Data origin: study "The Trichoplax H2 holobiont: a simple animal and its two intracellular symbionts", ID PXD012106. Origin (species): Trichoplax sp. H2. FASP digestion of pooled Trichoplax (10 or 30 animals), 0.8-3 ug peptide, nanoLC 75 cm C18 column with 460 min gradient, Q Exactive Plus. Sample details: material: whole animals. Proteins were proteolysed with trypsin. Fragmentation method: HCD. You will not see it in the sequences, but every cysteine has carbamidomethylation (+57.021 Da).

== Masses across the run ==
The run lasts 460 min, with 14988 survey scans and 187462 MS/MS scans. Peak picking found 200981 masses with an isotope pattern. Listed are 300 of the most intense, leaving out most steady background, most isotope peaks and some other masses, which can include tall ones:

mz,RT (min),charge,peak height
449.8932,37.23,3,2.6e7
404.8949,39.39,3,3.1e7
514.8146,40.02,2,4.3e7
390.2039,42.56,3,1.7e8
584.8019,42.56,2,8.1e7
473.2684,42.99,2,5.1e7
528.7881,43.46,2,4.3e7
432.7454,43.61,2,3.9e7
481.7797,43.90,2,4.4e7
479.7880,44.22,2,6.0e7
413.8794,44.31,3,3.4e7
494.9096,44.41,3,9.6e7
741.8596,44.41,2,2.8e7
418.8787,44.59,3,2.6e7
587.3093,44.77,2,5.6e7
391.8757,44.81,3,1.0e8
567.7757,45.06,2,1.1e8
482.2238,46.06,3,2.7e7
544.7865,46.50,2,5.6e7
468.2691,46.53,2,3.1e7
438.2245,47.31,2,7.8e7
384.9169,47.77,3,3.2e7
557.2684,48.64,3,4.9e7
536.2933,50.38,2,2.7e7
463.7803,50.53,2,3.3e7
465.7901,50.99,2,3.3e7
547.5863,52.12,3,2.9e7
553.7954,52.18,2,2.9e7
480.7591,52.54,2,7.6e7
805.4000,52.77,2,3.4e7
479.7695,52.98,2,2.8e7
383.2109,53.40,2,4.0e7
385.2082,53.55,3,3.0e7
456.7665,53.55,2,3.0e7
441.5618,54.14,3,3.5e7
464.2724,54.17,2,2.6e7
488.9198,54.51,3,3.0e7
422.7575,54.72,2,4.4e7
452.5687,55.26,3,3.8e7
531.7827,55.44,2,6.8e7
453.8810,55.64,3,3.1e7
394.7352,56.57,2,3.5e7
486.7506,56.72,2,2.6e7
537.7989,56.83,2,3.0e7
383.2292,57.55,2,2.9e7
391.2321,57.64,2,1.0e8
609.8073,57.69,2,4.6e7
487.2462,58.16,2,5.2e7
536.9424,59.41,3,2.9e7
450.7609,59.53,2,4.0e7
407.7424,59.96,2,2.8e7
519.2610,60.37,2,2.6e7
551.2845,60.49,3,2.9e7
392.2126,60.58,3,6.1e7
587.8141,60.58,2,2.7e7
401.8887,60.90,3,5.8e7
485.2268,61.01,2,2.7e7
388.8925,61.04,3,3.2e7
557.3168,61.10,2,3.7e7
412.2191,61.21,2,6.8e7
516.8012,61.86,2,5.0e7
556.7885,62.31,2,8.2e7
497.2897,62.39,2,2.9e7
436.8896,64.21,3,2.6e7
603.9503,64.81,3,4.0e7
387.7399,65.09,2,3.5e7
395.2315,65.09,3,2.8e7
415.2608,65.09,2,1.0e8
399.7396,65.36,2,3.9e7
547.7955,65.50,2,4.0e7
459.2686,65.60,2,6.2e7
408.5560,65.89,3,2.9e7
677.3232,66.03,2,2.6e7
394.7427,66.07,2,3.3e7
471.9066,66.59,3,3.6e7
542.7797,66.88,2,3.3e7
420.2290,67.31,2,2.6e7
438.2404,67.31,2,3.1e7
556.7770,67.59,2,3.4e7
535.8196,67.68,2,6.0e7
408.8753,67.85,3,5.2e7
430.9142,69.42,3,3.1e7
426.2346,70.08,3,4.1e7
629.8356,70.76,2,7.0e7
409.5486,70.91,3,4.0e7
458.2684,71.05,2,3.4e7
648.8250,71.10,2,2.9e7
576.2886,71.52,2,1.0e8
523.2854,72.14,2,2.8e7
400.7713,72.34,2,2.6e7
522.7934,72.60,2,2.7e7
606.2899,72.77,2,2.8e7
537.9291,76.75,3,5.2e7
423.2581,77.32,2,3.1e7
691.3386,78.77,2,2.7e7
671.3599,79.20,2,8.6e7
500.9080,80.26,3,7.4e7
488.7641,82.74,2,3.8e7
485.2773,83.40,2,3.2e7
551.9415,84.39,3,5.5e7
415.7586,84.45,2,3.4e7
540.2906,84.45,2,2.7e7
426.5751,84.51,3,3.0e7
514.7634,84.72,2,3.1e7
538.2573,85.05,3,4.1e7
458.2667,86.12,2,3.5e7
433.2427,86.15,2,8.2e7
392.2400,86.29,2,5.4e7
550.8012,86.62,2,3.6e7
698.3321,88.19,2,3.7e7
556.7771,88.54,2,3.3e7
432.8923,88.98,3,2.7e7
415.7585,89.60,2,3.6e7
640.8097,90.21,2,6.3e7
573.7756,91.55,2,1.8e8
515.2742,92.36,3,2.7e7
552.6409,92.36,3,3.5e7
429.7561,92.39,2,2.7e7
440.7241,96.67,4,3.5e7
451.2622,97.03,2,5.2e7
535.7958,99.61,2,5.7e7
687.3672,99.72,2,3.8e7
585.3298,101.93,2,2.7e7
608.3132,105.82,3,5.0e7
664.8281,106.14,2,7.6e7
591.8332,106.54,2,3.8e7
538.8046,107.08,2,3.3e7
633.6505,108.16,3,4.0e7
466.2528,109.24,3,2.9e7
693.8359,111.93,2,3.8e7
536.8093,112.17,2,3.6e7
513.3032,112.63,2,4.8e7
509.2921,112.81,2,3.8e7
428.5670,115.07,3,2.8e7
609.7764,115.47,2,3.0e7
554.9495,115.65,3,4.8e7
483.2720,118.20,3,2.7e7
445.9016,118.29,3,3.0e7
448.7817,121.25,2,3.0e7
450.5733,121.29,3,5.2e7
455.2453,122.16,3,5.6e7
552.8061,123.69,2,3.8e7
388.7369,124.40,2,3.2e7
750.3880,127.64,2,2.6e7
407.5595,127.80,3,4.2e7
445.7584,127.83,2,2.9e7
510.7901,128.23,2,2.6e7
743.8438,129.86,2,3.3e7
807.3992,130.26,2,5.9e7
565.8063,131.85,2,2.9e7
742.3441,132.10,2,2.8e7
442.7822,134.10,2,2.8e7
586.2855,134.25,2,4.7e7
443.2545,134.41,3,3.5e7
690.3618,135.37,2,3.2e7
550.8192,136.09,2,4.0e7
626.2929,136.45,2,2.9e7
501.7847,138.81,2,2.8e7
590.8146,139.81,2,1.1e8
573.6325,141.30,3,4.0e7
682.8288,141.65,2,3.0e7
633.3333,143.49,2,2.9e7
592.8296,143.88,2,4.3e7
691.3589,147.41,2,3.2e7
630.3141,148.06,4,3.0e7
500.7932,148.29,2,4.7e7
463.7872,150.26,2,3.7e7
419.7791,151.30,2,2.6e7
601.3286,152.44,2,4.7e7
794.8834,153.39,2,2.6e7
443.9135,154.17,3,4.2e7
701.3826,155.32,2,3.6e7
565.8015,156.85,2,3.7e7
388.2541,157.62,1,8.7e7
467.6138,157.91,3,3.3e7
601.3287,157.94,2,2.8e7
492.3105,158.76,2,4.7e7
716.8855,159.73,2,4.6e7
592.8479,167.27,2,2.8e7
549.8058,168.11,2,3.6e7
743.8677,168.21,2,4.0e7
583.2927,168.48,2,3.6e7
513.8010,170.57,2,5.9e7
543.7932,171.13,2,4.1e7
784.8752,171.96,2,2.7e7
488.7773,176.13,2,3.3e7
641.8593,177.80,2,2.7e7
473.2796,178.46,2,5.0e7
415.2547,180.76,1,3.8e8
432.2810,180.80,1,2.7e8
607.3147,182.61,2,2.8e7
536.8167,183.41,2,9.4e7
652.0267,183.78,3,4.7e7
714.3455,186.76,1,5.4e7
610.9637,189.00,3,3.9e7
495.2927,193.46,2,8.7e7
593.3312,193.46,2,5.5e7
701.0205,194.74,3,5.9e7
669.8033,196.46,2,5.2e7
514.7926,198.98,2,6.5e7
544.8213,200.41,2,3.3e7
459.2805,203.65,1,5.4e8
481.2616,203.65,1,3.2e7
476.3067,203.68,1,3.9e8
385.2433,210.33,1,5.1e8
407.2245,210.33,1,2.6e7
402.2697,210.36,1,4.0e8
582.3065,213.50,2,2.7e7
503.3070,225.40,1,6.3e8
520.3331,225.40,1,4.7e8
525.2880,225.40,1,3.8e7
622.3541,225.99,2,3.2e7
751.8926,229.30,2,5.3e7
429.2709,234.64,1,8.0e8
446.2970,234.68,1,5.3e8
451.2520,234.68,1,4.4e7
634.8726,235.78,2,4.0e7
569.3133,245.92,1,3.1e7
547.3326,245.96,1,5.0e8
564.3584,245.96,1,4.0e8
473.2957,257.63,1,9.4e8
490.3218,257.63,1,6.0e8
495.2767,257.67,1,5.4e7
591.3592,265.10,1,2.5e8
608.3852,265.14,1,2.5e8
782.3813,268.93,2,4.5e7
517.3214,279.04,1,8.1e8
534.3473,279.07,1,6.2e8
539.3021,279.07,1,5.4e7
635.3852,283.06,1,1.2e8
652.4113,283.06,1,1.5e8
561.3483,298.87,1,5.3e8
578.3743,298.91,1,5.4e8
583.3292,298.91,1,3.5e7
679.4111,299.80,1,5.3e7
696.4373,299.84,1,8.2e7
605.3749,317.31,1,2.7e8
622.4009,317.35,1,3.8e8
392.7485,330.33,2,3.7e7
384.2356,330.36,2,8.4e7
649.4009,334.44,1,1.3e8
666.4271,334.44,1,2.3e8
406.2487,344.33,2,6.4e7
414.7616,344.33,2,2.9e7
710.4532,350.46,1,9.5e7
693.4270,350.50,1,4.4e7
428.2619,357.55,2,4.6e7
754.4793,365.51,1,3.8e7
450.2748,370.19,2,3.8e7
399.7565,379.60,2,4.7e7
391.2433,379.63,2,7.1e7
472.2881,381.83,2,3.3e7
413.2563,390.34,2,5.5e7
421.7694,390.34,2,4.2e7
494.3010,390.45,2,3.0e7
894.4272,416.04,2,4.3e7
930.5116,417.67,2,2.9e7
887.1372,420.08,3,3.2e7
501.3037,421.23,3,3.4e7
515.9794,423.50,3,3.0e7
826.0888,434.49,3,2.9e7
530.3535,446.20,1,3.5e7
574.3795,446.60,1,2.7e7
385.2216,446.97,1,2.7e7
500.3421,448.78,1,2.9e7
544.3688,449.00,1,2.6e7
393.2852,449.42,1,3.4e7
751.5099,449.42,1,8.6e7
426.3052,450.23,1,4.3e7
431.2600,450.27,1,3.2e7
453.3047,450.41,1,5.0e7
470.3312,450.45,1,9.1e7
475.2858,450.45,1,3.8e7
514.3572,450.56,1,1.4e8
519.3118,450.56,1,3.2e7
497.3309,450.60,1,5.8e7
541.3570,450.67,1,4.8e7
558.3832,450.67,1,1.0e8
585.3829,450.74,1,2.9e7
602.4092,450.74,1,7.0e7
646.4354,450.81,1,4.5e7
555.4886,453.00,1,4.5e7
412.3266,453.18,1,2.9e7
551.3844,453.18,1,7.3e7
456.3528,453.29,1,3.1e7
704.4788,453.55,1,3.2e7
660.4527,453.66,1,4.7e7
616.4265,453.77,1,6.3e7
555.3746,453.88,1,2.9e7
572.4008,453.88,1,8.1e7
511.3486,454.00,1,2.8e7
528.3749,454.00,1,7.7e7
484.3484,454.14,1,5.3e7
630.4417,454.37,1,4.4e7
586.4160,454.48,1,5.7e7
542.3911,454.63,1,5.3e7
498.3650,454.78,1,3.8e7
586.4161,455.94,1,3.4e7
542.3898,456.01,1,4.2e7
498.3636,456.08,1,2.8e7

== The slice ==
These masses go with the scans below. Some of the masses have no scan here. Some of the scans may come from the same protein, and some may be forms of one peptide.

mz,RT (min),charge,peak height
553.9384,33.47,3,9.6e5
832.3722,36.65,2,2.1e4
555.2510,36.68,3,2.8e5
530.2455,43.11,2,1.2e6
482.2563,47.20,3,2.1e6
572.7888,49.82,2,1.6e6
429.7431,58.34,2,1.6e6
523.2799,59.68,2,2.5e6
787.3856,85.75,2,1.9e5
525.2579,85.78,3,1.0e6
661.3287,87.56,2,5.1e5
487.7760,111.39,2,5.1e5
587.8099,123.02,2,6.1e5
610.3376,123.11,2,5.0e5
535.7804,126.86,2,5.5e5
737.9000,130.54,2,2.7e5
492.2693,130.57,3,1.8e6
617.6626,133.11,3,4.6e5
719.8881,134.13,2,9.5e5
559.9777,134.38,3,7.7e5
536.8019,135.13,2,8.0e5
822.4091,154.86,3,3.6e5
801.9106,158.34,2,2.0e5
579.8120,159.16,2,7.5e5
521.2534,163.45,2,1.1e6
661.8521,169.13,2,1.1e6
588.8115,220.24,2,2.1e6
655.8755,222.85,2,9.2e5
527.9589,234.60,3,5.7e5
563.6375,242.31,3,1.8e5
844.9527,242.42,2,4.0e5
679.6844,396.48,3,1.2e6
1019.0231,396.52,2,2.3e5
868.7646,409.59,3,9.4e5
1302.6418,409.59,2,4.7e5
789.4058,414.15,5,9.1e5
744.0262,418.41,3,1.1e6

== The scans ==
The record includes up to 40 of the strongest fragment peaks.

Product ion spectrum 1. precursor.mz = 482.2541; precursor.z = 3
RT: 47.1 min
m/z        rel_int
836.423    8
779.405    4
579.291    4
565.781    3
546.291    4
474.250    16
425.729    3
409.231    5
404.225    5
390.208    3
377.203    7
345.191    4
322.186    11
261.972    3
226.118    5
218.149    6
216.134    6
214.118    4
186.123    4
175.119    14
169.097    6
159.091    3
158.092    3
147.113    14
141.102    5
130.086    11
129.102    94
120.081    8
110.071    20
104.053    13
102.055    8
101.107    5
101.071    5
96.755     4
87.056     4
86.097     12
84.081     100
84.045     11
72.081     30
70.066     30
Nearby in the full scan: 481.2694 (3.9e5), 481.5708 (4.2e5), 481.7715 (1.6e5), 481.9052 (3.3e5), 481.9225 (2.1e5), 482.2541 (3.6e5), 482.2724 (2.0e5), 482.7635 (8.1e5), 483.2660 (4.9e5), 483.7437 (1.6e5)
Top candidate: VSKPAGFPDHPHR
Assignment confidence: fair
Marked peaks: 70.066 immonium P | 72.081 immonium V | 84.081 immonium K-NH3 | 101.107 immonium K | 110.071 immonium H | 120.081 immonium F | 158.092 y1-NH3 | 169.097 b2-H2O | 175.119 y1 | 226.118 PAG internal | 409.231 y3 | 546.291 y4 | 565.781 y10^2

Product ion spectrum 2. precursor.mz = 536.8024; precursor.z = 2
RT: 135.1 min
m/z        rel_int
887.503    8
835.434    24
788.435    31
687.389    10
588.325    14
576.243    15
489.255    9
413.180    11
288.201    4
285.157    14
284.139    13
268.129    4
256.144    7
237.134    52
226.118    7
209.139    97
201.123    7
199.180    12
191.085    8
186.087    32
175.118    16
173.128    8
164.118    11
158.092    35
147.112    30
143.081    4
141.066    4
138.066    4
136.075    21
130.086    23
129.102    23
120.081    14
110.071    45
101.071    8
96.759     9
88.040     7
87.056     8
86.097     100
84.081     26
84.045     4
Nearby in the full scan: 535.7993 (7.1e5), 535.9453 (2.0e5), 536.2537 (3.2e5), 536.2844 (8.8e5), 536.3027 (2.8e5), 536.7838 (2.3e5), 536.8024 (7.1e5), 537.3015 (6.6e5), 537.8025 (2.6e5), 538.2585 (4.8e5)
Top candidate: NAVTVVWQR
Assignment confidence: good
Marked peaks: 84.045 immonium Q-NH3 | 87.056 a1 | 101.071 immonium Q | 158.092 a2 | 175.118 y1 | 186.087 b2 | 268.129 b3-NH3 | 285.157 b3 | 489.255 y3 | 588.325 y4 | 687.389 y5 | 788.435 y6 | 887.503 y7

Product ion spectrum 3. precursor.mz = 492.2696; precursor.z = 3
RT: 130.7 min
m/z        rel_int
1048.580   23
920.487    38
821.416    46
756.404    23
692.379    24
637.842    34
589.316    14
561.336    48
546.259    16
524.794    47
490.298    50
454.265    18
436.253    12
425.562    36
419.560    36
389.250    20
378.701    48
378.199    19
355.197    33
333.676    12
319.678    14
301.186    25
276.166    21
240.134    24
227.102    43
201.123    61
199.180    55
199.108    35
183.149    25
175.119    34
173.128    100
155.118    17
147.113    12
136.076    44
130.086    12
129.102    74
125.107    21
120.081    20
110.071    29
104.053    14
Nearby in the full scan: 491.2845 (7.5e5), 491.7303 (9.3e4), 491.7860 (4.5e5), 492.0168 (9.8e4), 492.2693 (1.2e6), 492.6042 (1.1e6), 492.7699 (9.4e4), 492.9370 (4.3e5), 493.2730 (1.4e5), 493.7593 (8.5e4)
Top candidate: LSPEKVEMATLTR
Assignment confidence: firm
Marked peaks: 104.053 immonium M | 173.128 a2 | 175.119 y1 | 199.108 PE-CO internal | 201.123 b2 | 227.102 PE internal | 276.166 y2 | 355.197 PEK internal | 389.250 y3 | 425.562 y11^3 | 454.265 PEKV internal | 490.298 y4 | 524.794 y9^2 | 561.336 y5 | 589.316 y10^2 | 637.842 y11^2 | 692.379 y6 | 821.416 y7 | 920.487 y8 | 1048.580 y9

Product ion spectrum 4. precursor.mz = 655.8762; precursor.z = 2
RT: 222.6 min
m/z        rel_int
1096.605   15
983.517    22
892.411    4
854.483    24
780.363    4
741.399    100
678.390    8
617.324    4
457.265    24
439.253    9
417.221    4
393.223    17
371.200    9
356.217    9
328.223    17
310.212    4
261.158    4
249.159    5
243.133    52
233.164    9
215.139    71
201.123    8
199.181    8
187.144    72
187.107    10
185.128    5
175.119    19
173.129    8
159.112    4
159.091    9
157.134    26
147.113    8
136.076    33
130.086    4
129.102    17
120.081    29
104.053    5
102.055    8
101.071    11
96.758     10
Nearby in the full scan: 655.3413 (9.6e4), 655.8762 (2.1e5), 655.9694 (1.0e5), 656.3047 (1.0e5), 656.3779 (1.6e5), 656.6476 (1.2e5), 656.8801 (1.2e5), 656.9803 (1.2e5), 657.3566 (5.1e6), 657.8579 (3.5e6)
Top candidate: TLLEIPNINQR
Assignment confidence: firm
Marked peaks: 101.071 immonium Q | 102.055 immonium E | 175.119 y1 | 187.144 a2 | 215.139 b2 | 243.133 LE internal | 310.212 b3-H2O | 328.223 b3 | 356.217 LLE internal | 371.200 y6^2 | 417.221 y3 | 439.253 b4-H2O | 457.265 b4 | 741.399 y6 | 854.483 y7 | 983.517 y8 | 1096.605 y9

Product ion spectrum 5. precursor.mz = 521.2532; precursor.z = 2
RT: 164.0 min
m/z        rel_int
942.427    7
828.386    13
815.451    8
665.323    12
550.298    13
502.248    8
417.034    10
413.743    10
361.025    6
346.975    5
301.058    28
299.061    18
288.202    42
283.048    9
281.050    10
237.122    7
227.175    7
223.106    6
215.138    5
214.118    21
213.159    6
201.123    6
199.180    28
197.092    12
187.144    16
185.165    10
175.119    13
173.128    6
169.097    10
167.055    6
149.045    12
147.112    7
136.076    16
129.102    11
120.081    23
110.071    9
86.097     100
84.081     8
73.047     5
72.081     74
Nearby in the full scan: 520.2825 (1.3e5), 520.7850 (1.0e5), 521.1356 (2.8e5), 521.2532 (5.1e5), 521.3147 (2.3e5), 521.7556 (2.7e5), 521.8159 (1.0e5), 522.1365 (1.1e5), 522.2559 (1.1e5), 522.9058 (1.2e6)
Top candidate: VNYDFDLR
Assignment confidence: firm
Marked peaks: 72.081 immonium V | 86.097 immonium L/I | 120.081 immonium F | 136.076 immonium Y | 175.119 y1 | 197.092 b2-NH3 | 214.118 b2 | 288.202 y2 | 550.298 y4 | 665.323 y5 | 828.386 y6 | 942.427 y7

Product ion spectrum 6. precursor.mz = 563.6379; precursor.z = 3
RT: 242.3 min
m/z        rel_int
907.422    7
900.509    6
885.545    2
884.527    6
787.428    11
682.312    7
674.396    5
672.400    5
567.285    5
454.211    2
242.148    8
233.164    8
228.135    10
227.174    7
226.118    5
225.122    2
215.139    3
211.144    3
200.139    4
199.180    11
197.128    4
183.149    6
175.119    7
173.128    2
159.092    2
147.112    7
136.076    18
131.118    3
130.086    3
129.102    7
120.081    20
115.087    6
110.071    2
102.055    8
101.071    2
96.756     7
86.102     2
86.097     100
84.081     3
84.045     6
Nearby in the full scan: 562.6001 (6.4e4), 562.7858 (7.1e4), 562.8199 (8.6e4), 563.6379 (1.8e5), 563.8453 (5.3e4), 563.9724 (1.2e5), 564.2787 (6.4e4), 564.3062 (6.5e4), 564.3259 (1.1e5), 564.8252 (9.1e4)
Top candidate: LTINNLIPQDAGTYR
Assignment confidence: good
Marked peaks: 84.045 immonium Q-NH3 | 86.097 immonium L/I | 101.071 immonium Q | 136.076 immonium Y | 175.119 y1 | 183.149 IP-CO internal | 197.128 b2-H2O | 199.180 LI-CO internal | 211.144 IP internal | 215.139 b2 | 226.118 PQ internal | 227.174 LI internal | 454.211 y8^2 | 567.285 y5 | 682.312 y6 | 907.422 y8
Probably co-isolated: GGIIDEAALLR/2 at m/z 564.32, with 228.135 b3 | 672.400 y6 | 787.428 y7 | 900.509 y8

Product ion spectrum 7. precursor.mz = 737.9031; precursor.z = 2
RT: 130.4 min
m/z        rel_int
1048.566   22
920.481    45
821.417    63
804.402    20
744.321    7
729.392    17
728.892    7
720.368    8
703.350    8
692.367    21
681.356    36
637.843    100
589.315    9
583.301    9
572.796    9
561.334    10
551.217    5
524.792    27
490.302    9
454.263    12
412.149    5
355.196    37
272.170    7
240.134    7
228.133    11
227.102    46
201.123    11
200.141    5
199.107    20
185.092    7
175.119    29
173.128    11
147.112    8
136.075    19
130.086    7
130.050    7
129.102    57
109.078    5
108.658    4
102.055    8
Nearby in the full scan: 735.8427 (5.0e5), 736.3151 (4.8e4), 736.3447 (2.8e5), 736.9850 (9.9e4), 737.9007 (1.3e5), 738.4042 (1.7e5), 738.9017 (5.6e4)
The same neutral mass as scan 3, in a different charge state and at about the same time. Shared peaks include scan 3's y4, y5, y6, y7, y8, y9^2, y10^2 and y11^2.
Top candidate: LSPEKVEMATLTR
Assignment confidence: firm
Marked peaks: 102.055 immonium E | 173.128 a2 | 175.119 y1 | 185.092 SP internal | 199.107 PE-CO internal | 201.123 b2 | 227.102 PE internal | 355.196 PEK internal | 454.263 PEKV internal | 490.302 y4 | 524.792 y9^2 | 561.334 y5 | 589.315 y10^2 | 637.843 y11^2 | 681.356 y12^2 | 692.367 y6 | 728.892 precursor-H2O^2 | 729.392 precursor-NH3^2 | 821.417 y7 | 920.481 y8

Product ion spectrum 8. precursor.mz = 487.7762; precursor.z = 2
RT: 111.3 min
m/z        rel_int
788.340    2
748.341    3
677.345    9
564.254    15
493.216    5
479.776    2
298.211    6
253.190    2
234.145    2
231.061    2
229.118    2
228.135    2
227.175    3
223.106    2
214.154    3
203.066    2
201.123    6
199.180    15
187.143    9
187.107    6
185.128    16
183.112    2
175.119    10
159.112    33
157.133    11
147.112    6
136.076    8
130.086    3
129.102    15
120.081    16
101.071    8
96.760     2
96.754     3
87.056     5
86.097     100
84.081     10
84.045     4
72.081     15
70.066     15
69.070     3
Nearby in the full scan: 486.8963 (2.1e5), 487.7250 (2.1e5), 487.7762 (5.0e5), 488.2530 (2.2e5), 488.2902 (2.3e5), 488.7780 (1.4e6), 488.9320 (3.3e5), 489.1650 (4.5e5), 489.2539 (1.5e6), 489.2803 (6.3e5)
Top candidate: IAIIAASCR
Assignment confidence: firm
Marked peaks: 86.097 immonium L/I | 157.133 a2 | 175.119 y1 | 185.128 b2 | 199.180 II-CO internal | 227.175 II internal | 298.211 b3 | 493.216 y4 | 564.254 y5 | 677.345 y6

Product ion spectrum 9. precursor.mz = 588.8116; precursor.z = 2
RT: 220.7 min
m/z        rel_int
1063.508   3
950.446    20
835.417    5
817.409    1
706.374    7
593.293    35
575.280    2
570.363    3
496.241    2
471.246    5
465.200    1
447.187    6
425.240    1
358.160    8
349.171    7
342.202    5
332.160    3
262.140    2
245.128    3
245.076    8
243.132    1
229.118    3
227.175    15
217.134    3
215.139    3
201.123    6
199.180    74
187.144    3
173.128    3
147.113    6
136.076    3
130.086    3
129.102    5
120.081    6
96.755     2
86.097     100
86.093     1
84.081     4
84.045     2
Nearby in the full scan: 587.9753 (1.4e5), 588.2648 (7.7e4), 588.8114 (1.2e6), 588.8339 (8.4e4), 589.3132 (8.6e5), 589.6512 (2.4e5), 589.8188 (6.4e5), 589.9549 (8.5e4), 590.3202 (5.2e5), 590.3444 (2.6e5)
Top candidate: LLDEIPFSDK
Assignment confidence: firm
Marked peaks: 84.045 immonium E-H2O | 84.081 immonium K-NH3 | 86.097 immonium L/I | 120.081 immonium F | 129.102 y1-H2O | 130.086 y1-NH3 | 147.113 y1 | 199.180 a2 | 201.123 LD-CO internal | 215.139 EI-CO internal | 217.134 PF-CO internal | 227.175 b2 | 229.118 LD internal | 243.132 EI internal | 245.076 DE internal | 245.128 PF internal | 262.140 y2 | 332.160 PFS internal | 342.202 b3 | 349.171 y3 | 358.160 LDE internal | 447.187 PFSD internal | 471.246 b4 | 496.241 y4 | 575.280 y5-H2O | 593.293 y5 | 706.374 y6 | 817.409 y7-H2O | 835.417 y7 | 950.446 y8

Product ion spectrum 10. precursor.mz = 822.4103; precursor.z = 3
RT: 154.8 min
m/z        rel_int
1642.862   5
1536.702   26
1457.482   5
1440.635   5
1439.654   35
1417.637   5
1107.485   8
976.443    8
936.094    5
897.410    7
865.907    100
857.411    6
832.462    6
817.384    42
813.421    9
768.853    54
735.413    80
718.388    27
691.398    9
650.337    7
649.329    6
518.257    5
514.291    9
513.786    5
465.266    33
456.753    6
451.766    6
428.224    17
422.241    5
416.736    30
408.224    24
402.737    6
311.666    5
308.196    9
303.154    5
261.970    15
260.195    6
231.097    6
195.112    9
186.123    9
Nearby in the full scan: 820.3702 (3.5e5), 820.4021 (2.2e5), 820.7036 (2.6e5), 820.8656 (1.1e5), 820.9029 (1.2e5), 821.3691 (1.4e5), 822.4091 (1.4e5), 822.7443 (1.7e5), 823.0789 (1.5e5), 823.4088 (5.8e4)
Top candidate: GKQNPPIPPPPETTNEEYDTIK
Assignment confidence: good
Marked peaks: 186.123 b2 | 195.112 PP internal | 231.097 ET internal | 260.195 y2 | 303.154 b6-NH3^2 | 308.196 PPI internal | 311.666 b6^2 | 408.224 b8-NH3^2 | 416.736 b8^2 | 422.241 NPPI internal | 428.224 b4 | 456.753 b9-NH3^2 | 465.266 b9^2 | 513.786 b10^2 | 518.257 PPPPE internal | 718.388 b7-NH3 | 735.413 b7 | 768.853 y13^2 | 817.384 y14^2 | 832.462 b8 | 857.411 y15-NH3^2 | 865.907 y15^2 | 897.410 y7 | 1439.654 y12 | 1536.702 y13

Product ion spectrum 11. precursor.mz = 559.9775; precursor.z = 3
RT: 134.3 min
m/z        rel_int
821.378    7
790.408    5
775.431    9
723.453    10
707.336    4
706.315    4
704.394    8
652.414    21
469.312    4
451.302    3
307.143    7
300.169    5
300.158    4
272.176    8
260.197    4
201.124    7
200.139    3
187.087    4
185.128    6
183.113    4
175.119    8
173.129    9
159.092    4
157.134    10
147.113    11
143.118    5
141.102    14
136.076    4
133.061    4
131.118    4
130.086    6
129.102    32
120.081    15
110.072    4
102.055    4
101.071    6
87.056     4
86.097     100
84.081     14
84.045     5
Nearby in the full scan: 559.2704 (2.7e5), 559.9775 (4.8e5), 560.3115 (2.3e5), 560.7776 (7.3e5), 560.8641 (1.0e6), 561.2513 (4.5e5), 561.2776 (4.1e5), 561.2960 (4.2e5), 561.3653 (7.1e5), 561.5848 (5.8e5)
Top candidate: LNKDATFIAGQATSIK
Assignment confidence: good
Marked peaks: 84.045 immonium Q-NH3 | 84.081 immonium K-NH3 | 86.097 immonium L/I | 87.056 immonium N | 101.071 immonium Q | 120.081 immonium F | 129.102 y1-H2O | 130.086 y1-NH3 | 147.113 y1 | 157.134 IA-CO internal | 173.129 SI-CO internal | 183.113 SI-H2O internal | 185.128 IA internal | 200.139 a2 | 201.124 SI internal | 260.197 y2 | 704.394 y7 | 775.431 y8 | 790.408 b7

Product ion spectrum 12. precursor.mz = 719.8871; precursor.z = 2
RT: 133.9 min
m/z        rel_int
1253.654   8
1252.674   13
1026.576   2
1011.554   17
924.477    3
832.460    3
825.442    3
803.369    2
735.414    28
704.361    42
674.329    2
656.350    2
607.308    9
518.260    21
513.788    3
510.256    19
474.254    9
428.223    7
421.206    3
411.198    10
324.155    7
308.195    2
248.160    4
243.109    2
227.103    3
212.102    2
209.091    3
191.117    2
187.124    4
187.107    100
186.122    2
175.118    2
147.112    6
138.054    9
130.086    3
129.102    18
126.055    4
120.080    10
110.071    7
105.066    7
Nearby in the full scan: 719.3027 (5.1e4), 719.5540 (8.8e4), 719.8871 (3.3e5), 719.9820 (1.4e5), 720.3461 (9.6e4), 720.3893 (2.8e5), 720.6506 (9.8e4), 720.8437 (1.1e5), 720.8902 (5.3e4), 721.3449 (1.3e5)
Top candidate: GKQNPPIPPPPEPA
Assignment confidence: firm
Marked peaks: 186.122 b2 | 187.107 y2 | 209.091 PE-H2O internal | 212.102 NP internal | 227.103 PE internal | 243.109 QN internal | 308.195 PPI internal | 324.155 PPE internal | 411.198 b4-NH3 | 421.206 PPPE internal | 428.223 b4 | 510.256 y5 | 513.788 b10^2 | 518.260 PPPPE internal | 607.308 y6 | 704.361 y7 | 735.414 b7 | 832.460 b8 | 1011.554 y10 | 1026.576 b10 | 1252.674 b12 | 1253.654 y12

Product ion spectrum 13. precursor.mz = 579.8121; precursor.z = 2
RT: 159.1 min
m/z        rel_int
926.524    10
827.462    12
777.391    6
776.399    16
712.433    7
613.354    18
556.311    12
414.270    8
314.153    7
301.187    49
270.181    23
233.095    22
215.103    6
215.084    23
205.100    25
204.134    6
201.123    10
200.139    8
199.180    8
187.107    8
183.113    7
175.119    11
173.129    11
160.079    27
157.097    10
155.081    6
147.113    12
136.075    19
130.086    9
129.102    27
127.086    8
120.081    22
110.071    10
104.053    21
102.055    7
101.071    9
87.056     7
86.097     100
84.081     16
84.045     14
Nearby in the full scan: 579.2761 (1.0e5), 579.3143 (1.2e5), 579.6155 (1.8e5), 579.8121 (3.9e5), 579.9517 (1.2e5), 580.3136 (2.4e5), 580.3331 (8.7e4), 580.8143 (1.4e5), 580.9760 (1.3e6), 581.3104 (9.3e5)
Top candidate: MTVDVAQLPGK
Assignment confidence: firm
Marked peaks: 84.045 immonium Q-NH3 | 84.081 immonium K-NH3 | 86.097 immonium L/I | 101.071 immonium Q | 104.053 immonium M | 127.086 PG-CO internal | 129.102 y1-H2O | 130.086 y1-NH3 | 147.113 y1 | 155.081 PG internal | 173.129 TV-CO internal | 183.113 TV-H2O internal | 187.107 y2-NH3 | 201.123 TV internal | 204.134 y2 | 205.100 a2 | 215.084 b2-H2O | 215.103 VD internal | 233.095 b2 | 301.187 y3 | 314.153 b3-H2O | 414.270 y4 | 712.433 y7 | 827.462 y8 | 926.524 y9

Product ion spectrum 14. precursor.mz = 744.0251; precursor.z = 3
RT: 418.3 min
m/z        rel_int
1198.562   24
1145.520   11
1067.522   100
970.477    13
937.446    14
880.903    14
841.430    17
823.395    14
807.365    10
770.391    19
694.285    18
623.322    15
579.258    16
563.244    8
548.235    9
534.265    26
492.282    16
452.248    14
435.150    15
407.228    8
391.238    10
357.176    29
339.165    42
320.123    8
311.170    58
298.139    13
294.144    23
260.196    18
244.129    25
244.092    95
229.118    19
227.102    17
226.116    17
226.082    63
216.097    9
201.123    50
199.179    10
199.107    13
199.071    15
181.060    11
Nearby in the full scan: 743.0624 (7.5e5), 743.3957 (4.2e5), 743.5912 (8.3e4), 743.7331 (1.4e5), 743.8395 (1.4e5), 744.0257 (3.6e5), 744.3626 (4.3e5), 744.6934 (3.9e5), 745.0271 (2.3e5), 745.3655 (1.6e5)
Top candidate: unassigned

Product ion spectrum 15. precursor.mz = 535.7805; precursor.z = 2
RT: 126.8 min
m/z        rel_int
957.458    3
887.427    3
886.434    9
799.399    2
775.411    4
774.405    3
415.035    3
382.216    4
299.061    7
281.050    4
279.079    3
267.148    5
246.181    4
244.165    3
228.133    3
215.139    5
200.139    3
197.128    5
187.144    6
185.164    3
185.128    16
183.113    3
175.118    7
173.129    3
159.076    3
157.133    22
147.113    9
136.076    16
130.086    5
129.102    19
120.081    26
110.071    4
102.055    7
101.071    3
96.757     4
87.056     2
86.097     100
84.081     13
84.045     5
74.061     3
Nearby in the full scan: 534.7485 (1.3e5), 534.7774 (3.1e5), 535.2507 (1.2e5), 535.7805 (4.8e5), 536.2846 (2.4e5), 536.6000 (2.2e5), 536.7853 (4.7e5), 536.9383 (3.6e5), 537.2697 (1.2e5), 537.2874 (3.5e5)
Top candidate: IASGGYFEVK
Assignment confidence: firm
Marked peaks: 84.045 immonium E-H2O | 84.081 immonium K-NH3 | 86.097 immonium L/I | 102.055 immonium E | 120.081 immonium F | 129.102 y1-H2O | 130.086 y1-NH3 | 136.076 immonium Y | 147.113 y1 | 157.133 a2 | 159.076 AS internal | 185.128 b2 | 244.165 a3 | 246.181 y2 | 799.399 y7 | 886.434 y8 | 957.458 y9

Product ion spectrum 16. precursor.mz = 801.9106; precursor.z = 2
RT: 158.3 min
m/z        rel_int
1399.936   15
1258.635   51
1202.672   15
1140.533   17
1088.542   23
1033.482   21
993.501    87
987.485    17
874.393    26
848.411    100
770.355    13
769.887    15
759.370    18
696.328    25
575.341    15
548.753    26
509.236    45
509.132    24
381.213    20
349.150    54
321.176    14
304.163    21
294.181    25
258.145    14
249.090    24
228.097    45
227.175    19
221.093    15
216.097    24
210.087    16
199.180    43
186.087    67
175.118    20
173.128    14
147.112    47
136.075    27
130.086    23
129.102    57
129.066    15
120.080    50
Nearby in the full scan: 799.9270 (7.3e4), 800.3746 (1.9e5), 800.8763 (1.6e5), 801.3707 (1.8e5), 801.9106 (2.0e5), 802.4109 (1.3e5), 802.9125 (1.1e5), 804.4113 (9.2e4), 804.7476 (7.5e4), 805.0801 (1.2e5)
Top candidate: ASSVGLTLDNDQINR
Assignment confidence: good
Marked peaks: 175.118 y1 | 228.097 b3-H2O | 759.370 y6 | 874.393 y7 | 987.485 y8 | 1088.542 y9 | 1258.635 y11

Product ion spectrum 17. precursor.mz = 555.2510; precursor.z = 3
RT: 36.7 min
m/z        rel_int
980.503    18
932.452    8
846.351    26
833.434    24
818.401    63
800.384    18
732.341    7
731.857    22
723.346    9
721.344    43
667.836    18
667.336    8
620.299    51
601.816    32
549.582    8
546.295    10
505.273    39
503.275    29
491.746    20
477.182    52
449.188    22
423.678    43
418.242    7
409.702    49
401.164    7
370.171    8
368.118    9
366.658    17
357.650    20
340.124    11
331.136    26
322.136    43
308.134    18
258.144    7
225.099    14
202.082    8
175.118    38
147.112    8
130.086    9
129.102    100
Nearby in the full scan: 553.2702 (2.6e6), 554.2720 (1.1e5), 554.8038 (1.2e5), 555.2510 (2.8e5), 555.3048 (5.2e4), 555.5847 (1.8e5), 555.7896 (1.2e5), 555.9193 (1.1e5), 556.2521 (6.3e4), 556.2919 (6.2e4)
Top candidate: HSDHPSANPTDSTAAR
Assignment confidence: firm
Marked peaks: 175.118 y1 | 225.099 b2 | 322.136 b6-H2O^2 | 331.136 b6^2 | 340.124 b3 | 357.650 b7-H2O^2 | 366.658 b7^2 | 370.171 PSAN internal | 401.164 PTDS internal | 409.702 y8^2 | 418.242 y4 | 423.678 b8^2 | 449.188 a4 | 477.182 b4 | 505.273 y5 | 549.582 precursor-NH3^3 | 620.299 y6 | 721.344 y7 | 800.384 y8-H2O | 818.401 y8 | 846.351 b8 | 932.452 y9

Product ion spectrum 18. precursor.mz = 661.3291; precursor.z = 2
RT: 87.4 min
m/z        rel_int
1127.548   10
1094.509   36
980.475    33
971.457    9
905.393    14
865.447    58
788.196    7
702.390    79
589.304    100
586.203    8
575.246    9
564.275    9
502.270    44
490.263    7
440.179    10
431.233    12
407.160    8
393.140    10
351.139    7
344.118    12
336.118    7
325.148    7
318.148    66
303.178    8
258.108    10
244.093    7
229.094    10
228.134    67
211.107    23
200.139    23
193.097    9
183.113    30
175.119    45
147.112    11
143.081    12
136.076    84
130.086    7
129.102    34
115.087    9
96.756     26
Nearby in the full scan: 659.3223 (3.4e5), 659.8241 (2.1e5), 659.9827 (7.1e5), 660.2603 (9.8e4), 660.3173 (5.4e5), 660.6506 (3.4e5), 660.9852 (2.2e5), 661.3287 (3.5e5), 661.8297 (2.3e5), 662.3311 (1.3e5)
Top candidate: LNNDYLSAQQR
Assignment confidence: firm
Marked peaks: 136.076 immonium Y | 175.119 y1 | 200.139 a2 | 211.107 b2-NH3 | 228.134 b2 | 229.094 NN internal | 303.178 y2 | 325.148 b3-NH3 | 344.118 NND internal | 393.140 NDY internal | 431.233 y3 | 440.179 b4-NH3 | 502.270 y4 | 589.304 y5 | 702.390 y6 | 865.447 y7 | 980.475 y8 | 1094.509 y9

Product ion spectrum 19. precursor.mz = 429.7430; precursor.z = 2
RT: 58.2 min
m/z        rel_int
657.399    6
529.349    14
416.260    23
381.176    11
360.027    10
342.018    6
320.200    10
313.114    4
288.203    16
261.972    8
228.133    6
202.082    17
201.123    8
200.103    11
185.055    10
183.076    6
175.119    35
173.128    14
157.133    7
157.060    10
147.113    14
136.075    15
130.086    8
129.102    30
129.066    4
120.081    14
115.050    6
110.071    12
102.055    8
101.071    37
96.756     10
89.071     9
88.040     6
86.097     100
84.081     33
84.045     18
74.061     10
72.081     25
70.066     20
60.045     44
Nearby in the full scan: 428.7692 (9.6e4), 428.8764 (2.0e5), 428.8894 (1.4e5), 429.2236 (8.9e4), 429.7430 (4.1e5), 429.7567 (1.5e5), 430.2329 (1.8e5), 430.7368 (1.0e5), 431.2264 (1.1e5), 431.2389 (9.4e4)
Top candidate: SNQLQIR
Assignment confidence: firm
Marked peaks: 60.045 a1 | 84.045 immonium Q-NH3 | 86.097 immonium L/I | 101.071 immonium Q | 175.119 y1 | 185.055 b2-NH3 | 202.082 b2 | 288.203 y2 | 313.114 b3-NH3 | 416.260 y3 | 529.349 y4 | 657.399 y5

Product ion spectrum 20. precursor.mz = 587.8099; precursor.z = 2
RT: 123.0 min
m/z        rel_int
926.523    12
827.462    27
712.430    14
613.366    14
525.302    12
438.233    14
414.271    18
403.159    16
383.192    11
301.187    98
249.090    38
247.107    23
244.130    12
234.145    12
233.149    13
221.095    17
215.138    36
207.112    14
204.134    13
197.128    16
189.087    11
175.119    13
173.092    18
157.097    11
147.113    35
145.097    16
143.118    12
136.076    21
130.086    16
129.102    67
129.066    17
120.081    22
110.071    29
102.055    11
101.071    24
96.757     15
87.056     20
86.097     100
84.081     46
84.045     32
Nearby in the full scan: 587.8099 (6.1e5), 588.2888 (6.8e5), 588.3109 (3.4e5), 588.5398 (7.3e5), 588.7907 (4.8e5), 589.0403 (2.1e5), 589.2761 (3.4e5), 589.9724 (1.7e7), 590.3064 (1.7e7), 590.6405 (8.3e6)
Against scan 13, the neutral mass is about 16.00 Da heavier. Recurring here: scan 13's y1, y2, y3, y4, y7, y8 and y9. Moved by the same mass: scan 13's b2 to 249.090.
Top candidate: M[Oxidation]TVDVAQLPGK
Assignment confidence: firm
Marked peaks: 84.045 immonium Q-NH3 | 84.081 immonium K-NH3 | 86.097 immonium L/I | 101.071 immonium Q | 129.102 y1-H2O | 130.086 y1-NH3 | 147.113 y1 | 204.134 y2 | 221.095 a2 | 249.090 b2 | 301.187 y3 | 414.271 y4 | 525.302 y5-NH3 | 613.366 y6 | 712.430 y7 | 827.462 y8 | 926.523 y9

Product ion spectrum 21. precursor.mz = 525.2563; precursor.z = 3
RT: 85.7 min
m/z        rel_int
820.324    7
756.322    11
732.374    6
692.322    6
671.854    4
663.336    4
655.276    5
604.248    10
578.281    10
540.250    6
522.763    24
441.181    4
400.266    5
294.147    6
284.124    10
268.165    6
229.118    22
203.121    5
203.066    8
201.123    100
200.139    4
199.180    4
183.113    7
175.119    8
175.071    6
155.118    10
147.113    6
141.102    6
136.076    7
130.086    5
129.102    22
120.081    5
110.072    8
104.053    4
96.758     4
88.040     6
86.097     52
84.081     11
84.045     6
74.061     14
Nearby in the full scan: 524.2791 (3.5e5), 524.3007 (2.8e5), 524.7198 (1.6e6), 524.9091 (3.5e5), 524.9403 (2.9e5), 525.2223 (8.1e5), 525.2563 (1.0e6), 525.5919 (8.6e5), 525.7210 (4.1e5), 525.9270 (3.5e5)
Top candidate: DSVVEPAGSHYGTVR
Assignment confidence: good
Marked peaks: 74.061 immonium T | 84.045 immonium E-H2O | 88.040 a1 | 110.072 immonium H | 136.076 immonium Y | 175.071 a2 | 175.119 y1 | 203.066 b2 | 284.124 b3-H2O | 522.763 y10^2 | 578.281 y11-H2O^2 | 732.374 y6

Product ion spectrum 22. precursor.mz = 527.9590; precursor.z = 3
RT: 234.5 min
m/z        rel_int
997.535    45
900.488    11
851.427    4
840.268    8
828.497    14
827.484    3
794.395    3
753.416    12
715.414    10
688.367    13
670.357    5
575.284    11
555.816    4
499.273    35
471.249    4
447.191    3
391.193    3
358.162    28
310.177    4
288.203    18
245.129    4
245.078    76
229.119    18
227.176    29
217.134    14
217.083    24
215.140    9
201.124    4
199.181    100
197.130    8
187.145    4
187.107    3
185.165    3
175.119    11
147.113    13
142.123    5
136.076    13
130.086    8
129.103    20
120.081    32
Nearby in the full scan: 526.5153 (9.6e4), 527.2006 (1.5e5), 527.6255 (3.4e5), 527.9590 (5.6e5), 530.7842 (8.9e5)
Top candidate: LLDEIPFSDKIYK isolated at M+1
Assignment confidence: firm
Marked peaks: 120.081 immonium F | 129.103 y1-H2O | 130.086 y1-NH3 | 136.076 immonium Y | 147.113 y1 | 199.181 a2 | 201.124 LD-CO internal | 217.083 DE-CO internal | 217.134 PF-CO internal | 227.176 b2 | 229.119 LD internal | 245.078 DE internal | 245.129 PF internal | 310.177 y2 | 358.162 LDE internal | 447.191 PFSD internal | 471.249 b4 | 499.273 y8^2 | 555.816 y9^2 | 575.284 PFSDK internal | 688.367 PFSDKI internal | 753.416 y6 | 900.488 y7 | 997.535 y8

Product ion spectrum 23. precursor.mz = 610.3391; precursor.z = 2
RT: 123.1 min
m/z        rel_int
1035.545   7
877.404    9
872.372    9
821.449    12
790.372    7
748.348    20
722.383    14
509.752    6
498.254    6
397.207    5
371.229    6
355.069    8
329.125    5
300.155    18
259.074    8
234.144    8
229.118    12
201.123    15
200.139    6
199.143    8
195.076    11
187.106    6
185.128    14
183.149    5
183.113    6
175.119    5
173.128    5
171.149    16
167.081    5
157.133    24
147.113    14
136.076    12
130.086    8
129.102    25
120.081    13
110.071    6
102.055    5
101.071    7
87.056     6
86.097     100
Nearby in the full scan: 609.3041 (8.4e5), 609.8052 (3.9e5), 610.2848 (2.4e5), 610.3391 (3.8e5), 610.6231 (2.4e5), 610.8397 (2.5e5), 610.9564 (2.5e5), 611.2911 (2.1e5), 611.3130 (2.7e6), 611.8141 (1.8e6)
Top candidate: IADVVYQNAVK
Assignment confidence: firm
Marked peaks: 86.097 immonium L/I | 87.056 immonium N | 101.071 immonium Q | 129.102 y1-H2O | 130.086 y1-NH3 | 136.076 immonium Y | 147.113 y1 | 157.133 a2 | 171.149 VV-CO internal | 185.128 b2 | 199.143 VV internal | 300.155 b3 | 722.383 y6 | 821.449 y7 | 1035.545 y9

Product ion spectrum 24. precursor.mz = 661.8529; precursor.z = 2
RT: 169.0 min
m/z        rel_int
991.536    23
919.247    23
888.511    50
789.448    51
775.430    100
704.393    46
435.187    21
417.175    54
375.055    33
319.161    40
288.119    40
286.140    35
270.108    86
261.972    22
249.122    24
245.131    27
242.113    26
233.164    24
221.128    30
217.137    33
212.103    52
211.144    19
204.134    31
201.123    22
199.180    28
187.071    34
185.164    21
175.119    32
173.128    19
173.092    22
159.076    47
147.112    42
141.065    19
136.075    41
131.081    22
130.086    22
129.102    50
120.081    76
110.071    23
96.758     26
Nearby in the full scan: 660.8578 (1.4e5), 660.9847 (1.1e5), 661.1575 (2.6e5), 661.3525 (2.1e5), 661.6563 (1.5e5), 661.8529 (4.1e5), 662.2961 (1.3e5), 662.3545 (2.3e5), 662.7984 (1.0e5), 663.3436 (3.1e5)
Compared with scan 11, the neutral mass is about 355.22 Da lighter. Shared peaks include scan 11's y1, y7 and y8. Moved by the same mass: scan 11's b7 to 435.187 (b4 here).
Top candidate: DATFIAGQATSIK
Assignment confidence: firm
Marked peaks: 120.081 immonium F | 129.102 y1-H2O | 130.086 y1-NH3 | 147.112 y1 | 159.076 a2 | 173.092 AT internal | 173.128 SI-CO internal | 187.071 b2 | 201.123 SI internal | 221.128 TF-CO internal | 249.122 TF internal | 270.108 b3-H2O | 288.119 b3 | 417.175 b4-H2O | 435.187 b4 | 704.393 y7 | 775.430 y8 | 888.511 y9

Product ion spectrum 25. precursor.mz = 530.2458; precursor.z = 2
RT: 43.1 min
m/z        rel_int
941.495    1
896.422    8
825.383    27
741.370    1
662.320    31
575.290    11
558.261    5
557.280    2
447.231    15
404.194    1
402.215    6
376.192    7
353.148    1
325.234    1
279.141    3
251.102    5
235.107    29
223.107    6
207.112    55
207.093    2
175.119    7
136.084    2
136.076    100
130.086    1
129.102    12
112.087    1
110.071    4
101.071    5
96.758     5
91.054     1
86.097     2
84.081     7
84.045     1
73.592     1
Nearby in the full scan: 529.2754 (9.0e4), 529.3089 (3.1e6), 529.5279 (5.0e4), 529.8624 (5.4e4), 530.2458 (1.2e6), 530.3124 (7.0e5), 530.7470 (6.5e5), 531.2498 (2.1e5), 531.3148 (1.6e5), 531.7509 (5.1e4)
Top candidate: YAYSQASNR
Assignment confidence: firm
Marked peaks: 84.045 immonium Q-NH3 | 101.071 immonium Q | 112.087 immonium R-NH3 | 136.076 immonium Y | 175.119 y1 | 207.112 a2 | 223.107 YS-CO internal | 235.107 b2 | 251.102 YS internal | 279.141 y5-H2O^2 | 376.192 y3 | 404.194 y7-H2O^2 | 447.231 y4 | 557.280 y5-H2O | 558.261 y5-NH3 | 575.290 y5 | 662.320 y6 | 825.383 y7 | 896.422 y8

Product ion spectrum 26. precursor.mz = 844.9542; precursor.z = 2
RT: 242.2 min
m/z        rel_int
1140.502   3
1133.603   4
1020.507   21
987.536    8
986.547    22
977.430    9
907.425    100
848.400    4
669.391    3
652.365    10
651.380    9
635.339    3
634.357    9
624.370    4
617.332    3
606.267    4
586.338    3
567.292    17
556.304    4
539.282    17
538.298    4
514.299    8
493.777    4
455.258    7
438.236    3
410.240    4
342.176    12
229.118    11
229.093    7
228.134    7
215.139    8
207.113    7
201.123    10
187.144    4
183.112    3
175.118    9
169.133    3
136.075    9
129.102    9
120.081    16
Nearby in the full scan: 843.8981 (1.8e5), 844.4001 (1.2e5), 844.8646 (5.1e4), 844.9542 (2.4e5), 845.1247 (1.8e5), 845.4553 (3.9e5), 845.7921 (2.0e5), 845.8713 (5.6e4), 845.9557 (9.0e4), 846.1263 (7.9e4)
The same neutral mass as scan 6, at another charge and at about the same time. Shared peaks include that scan's b2, y1, y5 and y8.
Top candidate: LTINNLIPQDAGTYR
Assignment confidence: good
Marked peaks: 136.075 immonium Y | 175.118 y1 | 187.144 a2 | 215.139 b2 | 228.134 IN internal | 229.093 NN internal | 342.176 INN internal | 455.258 INNL internal | 538.298 b5-H2O | 539.282 b5-NH3 | 556.304 b5 | 567.292 y5 | 651.380 b6-H2O | 652.365 b6-NH3 | 669.391 b6 | 907.425 y8 | 1020.507 y9 | 1133.603 y10

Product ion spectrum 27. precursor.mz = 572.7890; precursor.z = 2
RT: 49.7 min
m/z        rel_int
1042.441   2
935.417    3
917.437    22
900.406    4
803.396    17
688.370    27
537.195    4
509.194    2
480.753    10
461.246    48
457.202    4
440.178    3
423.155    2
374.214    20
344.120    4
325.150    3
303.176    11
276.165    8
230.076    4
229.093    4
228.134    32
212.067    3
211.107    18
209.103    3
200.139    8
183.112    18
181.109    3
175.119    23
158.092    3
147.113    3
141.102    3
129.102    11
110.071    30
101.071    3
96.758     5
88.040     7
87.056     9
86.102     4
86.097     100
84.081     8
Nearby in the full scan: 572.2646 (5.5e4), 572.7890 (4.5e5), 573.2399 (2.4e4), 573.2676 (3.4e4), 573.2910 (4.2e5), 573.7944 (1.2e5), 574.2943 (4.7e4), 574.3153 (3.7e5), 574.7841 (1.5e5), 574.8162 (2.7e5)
Top candidate: LNNDNLSAQR
Assignment confidence: firm
Marked peaks: 86.097 immonium L/I | 87.056 immonium N | 88.040 immonium D | 101.071 immonium Q | 158.092 y1-NH3 | 175.119 y1 | 200.139 a2 | 211.107 b2-NH3 | 228.134 b2 | 229.093 NN internal | 230.076 ND internal | 303.176 y2 | 325.150 b3-NH3 | 344.120 NND internal | 374.214 y3 | 440.178 b4-NH3 | 457.202 b4 | 461.246 y4 | 688.370 y6 | 803.396 y7 | 900.406 y8-NH3 | 917.437 y8

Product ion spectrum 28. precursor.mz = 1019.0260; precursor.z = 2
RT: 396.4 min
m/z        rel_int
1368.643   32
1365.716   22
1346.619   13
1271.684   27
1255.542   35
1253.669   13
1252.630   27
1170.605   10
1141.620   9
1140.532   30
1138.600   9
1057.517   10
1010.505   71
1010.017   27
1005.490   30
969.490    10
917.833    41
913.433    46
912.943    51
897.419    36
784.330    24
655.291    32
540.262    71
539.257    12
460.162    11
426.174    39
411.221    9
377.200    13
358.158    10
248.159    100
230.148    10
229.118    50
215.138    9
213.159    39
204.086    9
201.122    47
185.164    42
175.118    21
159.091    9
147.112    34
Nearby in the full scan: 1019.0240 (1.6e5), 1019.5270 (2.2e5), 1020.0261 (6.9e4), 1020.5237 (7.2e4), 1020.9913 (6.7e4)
Top candidate: VLSNEELNKLIEDYETK
Assignment confidence: firm
Marked peaks: 147.112 y1 | 185.164 a2 | 201.122 LS internal | 213.159 b2 | 230.148 y2-H2O | 248.159 y2 | 358.158 IED internal | 377.200 y3 | 460.162 SNEE internal | 540.262 y4 | 655.291 y5 | 784.330 y6 | 897.419 y7 | 912.943 y15^2 | 969.490 y16^2 | 1010.017 precursor-H2O^2 | 1010.505 y8 | 1138.600 y9 | 1252.630 y10 | 1365.716 y11

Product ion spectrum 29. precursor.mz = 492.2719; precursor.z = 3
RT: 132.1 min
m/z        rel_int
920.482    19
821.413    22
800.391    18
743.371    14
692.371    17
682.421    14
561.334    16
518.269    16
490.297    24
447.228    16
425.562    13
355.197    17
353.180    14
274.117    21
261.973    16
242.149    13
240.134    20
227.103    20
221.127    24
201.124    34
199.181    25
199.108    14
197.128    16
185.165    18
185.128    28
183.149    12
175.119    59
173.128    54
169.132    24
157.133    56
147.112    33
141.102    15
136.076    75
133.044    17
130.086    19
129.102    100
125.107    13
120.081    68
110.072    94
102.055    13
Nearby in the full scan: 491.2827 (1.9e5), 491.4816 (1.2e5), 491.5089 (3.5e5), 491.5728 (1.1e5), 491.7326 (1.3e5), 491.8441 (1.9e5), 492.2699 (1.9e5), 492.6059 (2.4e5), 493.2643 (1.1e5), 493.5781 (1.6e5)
The same neutral mass as scan 7, in a different charge state, but 2 min later. The peaks in common include that scan's b2, y1, y4, y5, y6, y7 and y8.
Top candidate: LSPEKVEMATLTR
Assignment confidence: good
Marked peaks: 102.055 immonium E | 173.128 a2 | 175.119 y1 | 201.124 b2 | 355.197 PEK internal | 425.562 y11^3 | 490.297 y4 | 561.334 y5 | 692.371 y6 | 821.413 y7 | 920.482 y8

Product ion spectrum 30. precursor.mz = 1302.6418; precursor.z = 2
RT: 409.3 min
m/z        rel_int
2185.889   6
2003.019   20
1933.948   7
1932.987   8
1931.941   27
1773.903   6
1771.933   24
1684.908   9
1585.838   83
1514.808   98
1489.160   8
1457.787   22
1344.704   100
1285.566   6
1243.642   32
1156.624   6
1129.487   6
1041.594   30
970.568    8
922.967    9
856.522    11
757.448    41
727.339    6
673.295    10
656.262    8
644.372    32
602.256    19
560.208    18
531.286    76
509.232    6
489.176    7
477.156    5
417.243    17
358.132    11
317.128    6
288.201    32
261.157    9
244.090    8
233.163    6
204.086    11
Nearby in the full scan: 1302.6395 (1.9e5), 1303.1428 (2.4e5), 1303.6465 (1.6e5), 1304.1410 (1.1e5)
Top candidate: INENMACSVAGITSDANVLINELR
Assignment confidence: firm
Marked peaks: 244.090 NE internal | 288.201 y2 | 317.128 NMA internal | 358.132 NEN internal | 417.243 y3 | 477.156 NMAC internal | 489.176 NENM internal | 531.286 y4 | 602.256 b5 | 644.372 y5 | 656.262 b6-NH3 | 673.295 b6 | 757.448 y6 | 856.522 y7 | 970.568 y8 | 1041.594 y9 | 1129.487 b11-H2O | 1156.624 y10 | 1243.642 y11 | 1344.704 y12 | 1457.787 y13 | 1514.808 y14 | 1585.838 y15 | 1684.908 y16 | 1771.933 y17 | 2003.019 y19

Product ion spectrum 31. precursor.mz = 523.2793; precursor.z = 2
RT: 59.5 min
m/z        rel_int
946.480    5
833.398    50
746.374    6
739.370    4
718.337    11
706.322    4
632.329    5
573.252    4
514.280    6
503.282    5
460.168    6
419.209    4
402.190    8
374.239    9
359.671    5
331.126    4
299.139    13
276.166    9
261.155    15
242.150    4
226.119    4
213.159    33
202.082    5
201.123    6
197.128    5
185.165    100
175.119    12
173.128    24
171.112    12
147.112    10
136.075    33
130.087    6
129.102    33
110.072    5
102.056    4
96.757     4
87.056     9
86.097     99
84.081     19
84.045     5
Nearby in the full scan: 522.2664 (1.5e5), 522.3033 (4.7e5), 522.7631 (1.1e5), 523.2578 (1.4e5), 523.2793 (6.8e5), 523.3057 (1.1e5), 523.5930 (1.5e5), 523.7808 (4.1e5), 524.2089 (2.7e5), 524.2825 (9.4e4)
Top candidate: VLSNEELNK
Assignment confidence: firm
Marked peaks: 84.045 immonium E-H2O | 84.081 immonium K-NH3 | 86.097 immonium L/I | 87.056 immonium N | 102.056 immonium E | 129.102 y1-H2O | 130.087 y1-NH3 | 147.112 y1 | 173.128 LS-CO internal | 185.165 a2 | 201.123 LS internal | 202.082 SN internal | 213.159 b2 | 261.155 y2 | 331.126 SNE internal | 374.239 y3 | 460.168 SNEE internal | 503.282 y4 | 632.329 y5 | 746.374 y6 | 833.398 y7 | 946.480 y8

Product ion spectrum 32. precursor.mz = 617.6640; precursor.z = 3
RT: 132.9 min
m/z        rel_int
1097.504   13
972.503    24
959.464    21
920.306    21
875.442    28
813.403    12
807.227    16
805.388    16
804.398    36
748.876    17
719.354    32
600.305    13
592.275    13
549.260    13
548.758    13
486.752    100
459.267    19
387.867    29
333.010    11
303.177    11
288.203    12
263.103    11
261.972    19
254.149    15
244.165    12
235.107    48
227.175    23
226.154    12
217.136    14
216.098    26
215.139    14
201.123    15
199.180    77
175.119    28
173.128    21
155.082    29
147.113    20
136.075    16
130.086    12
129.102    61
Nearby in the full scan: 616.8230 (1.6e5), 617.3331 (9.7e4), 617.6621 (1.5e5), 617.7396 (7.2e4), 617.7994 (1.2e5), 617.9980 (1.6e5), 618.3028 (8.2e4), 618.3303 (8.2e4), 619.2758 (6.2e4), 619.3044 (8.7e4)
Top candidate: IIQSLLSHEQNEGVGAR
Assignment confidence: firm
Marked peaks: 175.119 y1 | 199.180 a2 | 227.175 b2 | 303.177 y3 | 459.267 y5 | 548.758 y10^2 | 549.260 y10^2 M+1 | 592.275 y11^2 | 748.876 y14^2 | 804.398 y15-NH3^2

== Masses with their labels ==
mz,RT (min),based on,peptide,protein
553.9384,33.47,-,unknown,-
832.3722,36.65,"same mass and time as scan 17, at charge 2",HSDHPSANPTDSTAAR,SAM domain-containing protein (B3S9L0)
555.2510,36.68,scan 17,HSDHPSANPTDSTAAR,SAM domain-containing protein (B3S9L0)
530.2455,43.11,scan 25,YAYSQASNR,Uncharacterized protein (B3RQR2)
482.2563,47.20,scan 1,VSKPAGFPDHPHR (uncertain),"Pirin (B3RWH8), if the peptide is right"
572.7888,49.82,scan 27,LNNDNLSAQR,Uncharacterized protein (B3RQR2)
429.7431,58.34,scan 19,SNQLQIR,Uncharacterized protein (B3RQR2)
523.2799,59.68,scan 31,VLSNEELNK,Proteasome subunit alpha type (B3S7Z4)
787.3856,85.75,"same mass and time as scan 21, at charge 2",DSVVEPAGSHYGTVR,Uncharacterized protein (B3RQR2)
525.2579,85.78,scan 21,DSVVEPAGSHYGTVR,Uncharacterized protein (B3RQR2)
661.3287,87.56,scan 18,LNNDYLSAQQR,a variant or close relative of Uncharacterized protein (B3RQR2)
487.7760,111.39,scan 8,IAIIAASCR,SAM domain-containing protein (B3S9L0)
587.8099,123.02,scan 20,M[Oxidation]TVDVAQLPGK,Uncharacterized protein (B3RQR2)
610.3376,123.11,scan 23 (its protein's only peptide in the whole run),IADVVYQNAVK,U3 small nucleolar RNA-associated protein 6 homolog (B3RMT6) (rests on one peptide)
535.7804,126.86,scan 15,IASGGYFEVK,Uncharacterized protein (B3RQR2)
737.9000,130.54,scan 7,LSPEKVEMATLTR,Proteasome subunit alpha type (B3S7Z4)
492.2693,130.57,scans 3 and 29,LSPEKVEMATLTR,Proteasome subunit alpha type (B3S7Z4)
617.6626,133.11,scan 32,IIQSLLSHEQNEGVGAR,Pirin (B3RWH8)
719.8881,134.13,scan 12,GKQNPPIPPPPEPA,Uncharacterized protein (B3RQR2)
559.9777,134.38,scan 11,LNKDATFIAGQATSIK,Uncharacterized protein (B3RQR2)
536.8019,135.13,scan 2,NAVTVVWQR,Uncharacterized protein (B3RQR2)
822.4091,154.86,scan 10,GKQNPPIPPPPETTNEEYDTIK,a variant or close relative of Uncharacterized protein (B3RQR2)
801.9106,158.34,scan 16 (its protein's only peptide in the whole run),ASSVGLTLDNDQINR,Profilin (B3RWD9) (rests on one peptide)
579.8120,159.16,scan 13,MTVDVAQLPGK,Uncharacterized protein (B3RQR2)
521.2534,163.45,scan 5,VNYDFDLR,Uncharacterized protein (B3RQR2)
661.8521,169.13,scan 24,DATFIAGQATSIK,Uncharacterized protein (B3RQR2)
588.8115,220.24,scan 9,LLDEIPFSDK,Proteasome subunit alpha type (B3S7Z4)
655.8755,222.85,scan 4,TLLEIPNINQR,Uncharacterized protein (B3RQR2)
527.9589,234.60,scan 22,LLDEIPFSDKIYK isolated at M+1,Proteasome subunit alpha type (B3S7Z4)
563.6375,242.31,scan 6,LTINNLIPQDAGTYR,Uncharacterized protein (B3RQR2)
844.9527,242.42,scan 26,LTINNLIPQDAGTYR,Uncharacterized protein (B3RQR2)
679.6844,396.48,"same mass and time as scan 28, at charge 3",VLSNEELNKLIEDYETK,Proteasome subunit alpha type (B3S7Z4)
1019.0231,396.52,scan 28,VLSNEELNKLIEDYETK,Proteasome subunit alpha type (B3S7Z4)
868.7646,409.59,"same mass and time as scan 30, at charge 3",INENMACSVAGITSDANVLINELR,Proteasome subunit alpha type (B3S7Z4)
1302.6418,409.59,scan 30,INENMACSVAGITSDANVLINELR,Proteasome subunit alpha type (B3S7Z4)
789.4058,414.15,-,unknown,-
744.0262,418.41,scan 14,unknown,-

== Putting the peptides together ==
- Scans 2, 4, 5, 6, 10, 11, 12, 13, 15, 18, 19, 20, 21, 24, 25, 26 and 27: 15 peptides of Uncharacterized protein (TRIADDRAFT_55084, B3RQR2, Trichoplax adhaerens) or of its close relatives.
- Scans 3, 7, 9, 22, 28, 29, 30 and 31: 6 peptides of Proteasome subunit alpha type (TRIADDRAFT_50866, B3S7Z4, Trichoplax adhaerens). These scans cover residues 55-91, 205-217 and 226-242 of its 260 residues.
- Scans 8 and 17: 2 peptides of SAM domain-containing protein (TRIADDRAFT_60945, B3S9L0, Trichoplax adhaerens). These scans cover residues 53-61 and 128-143 of its 231 residues.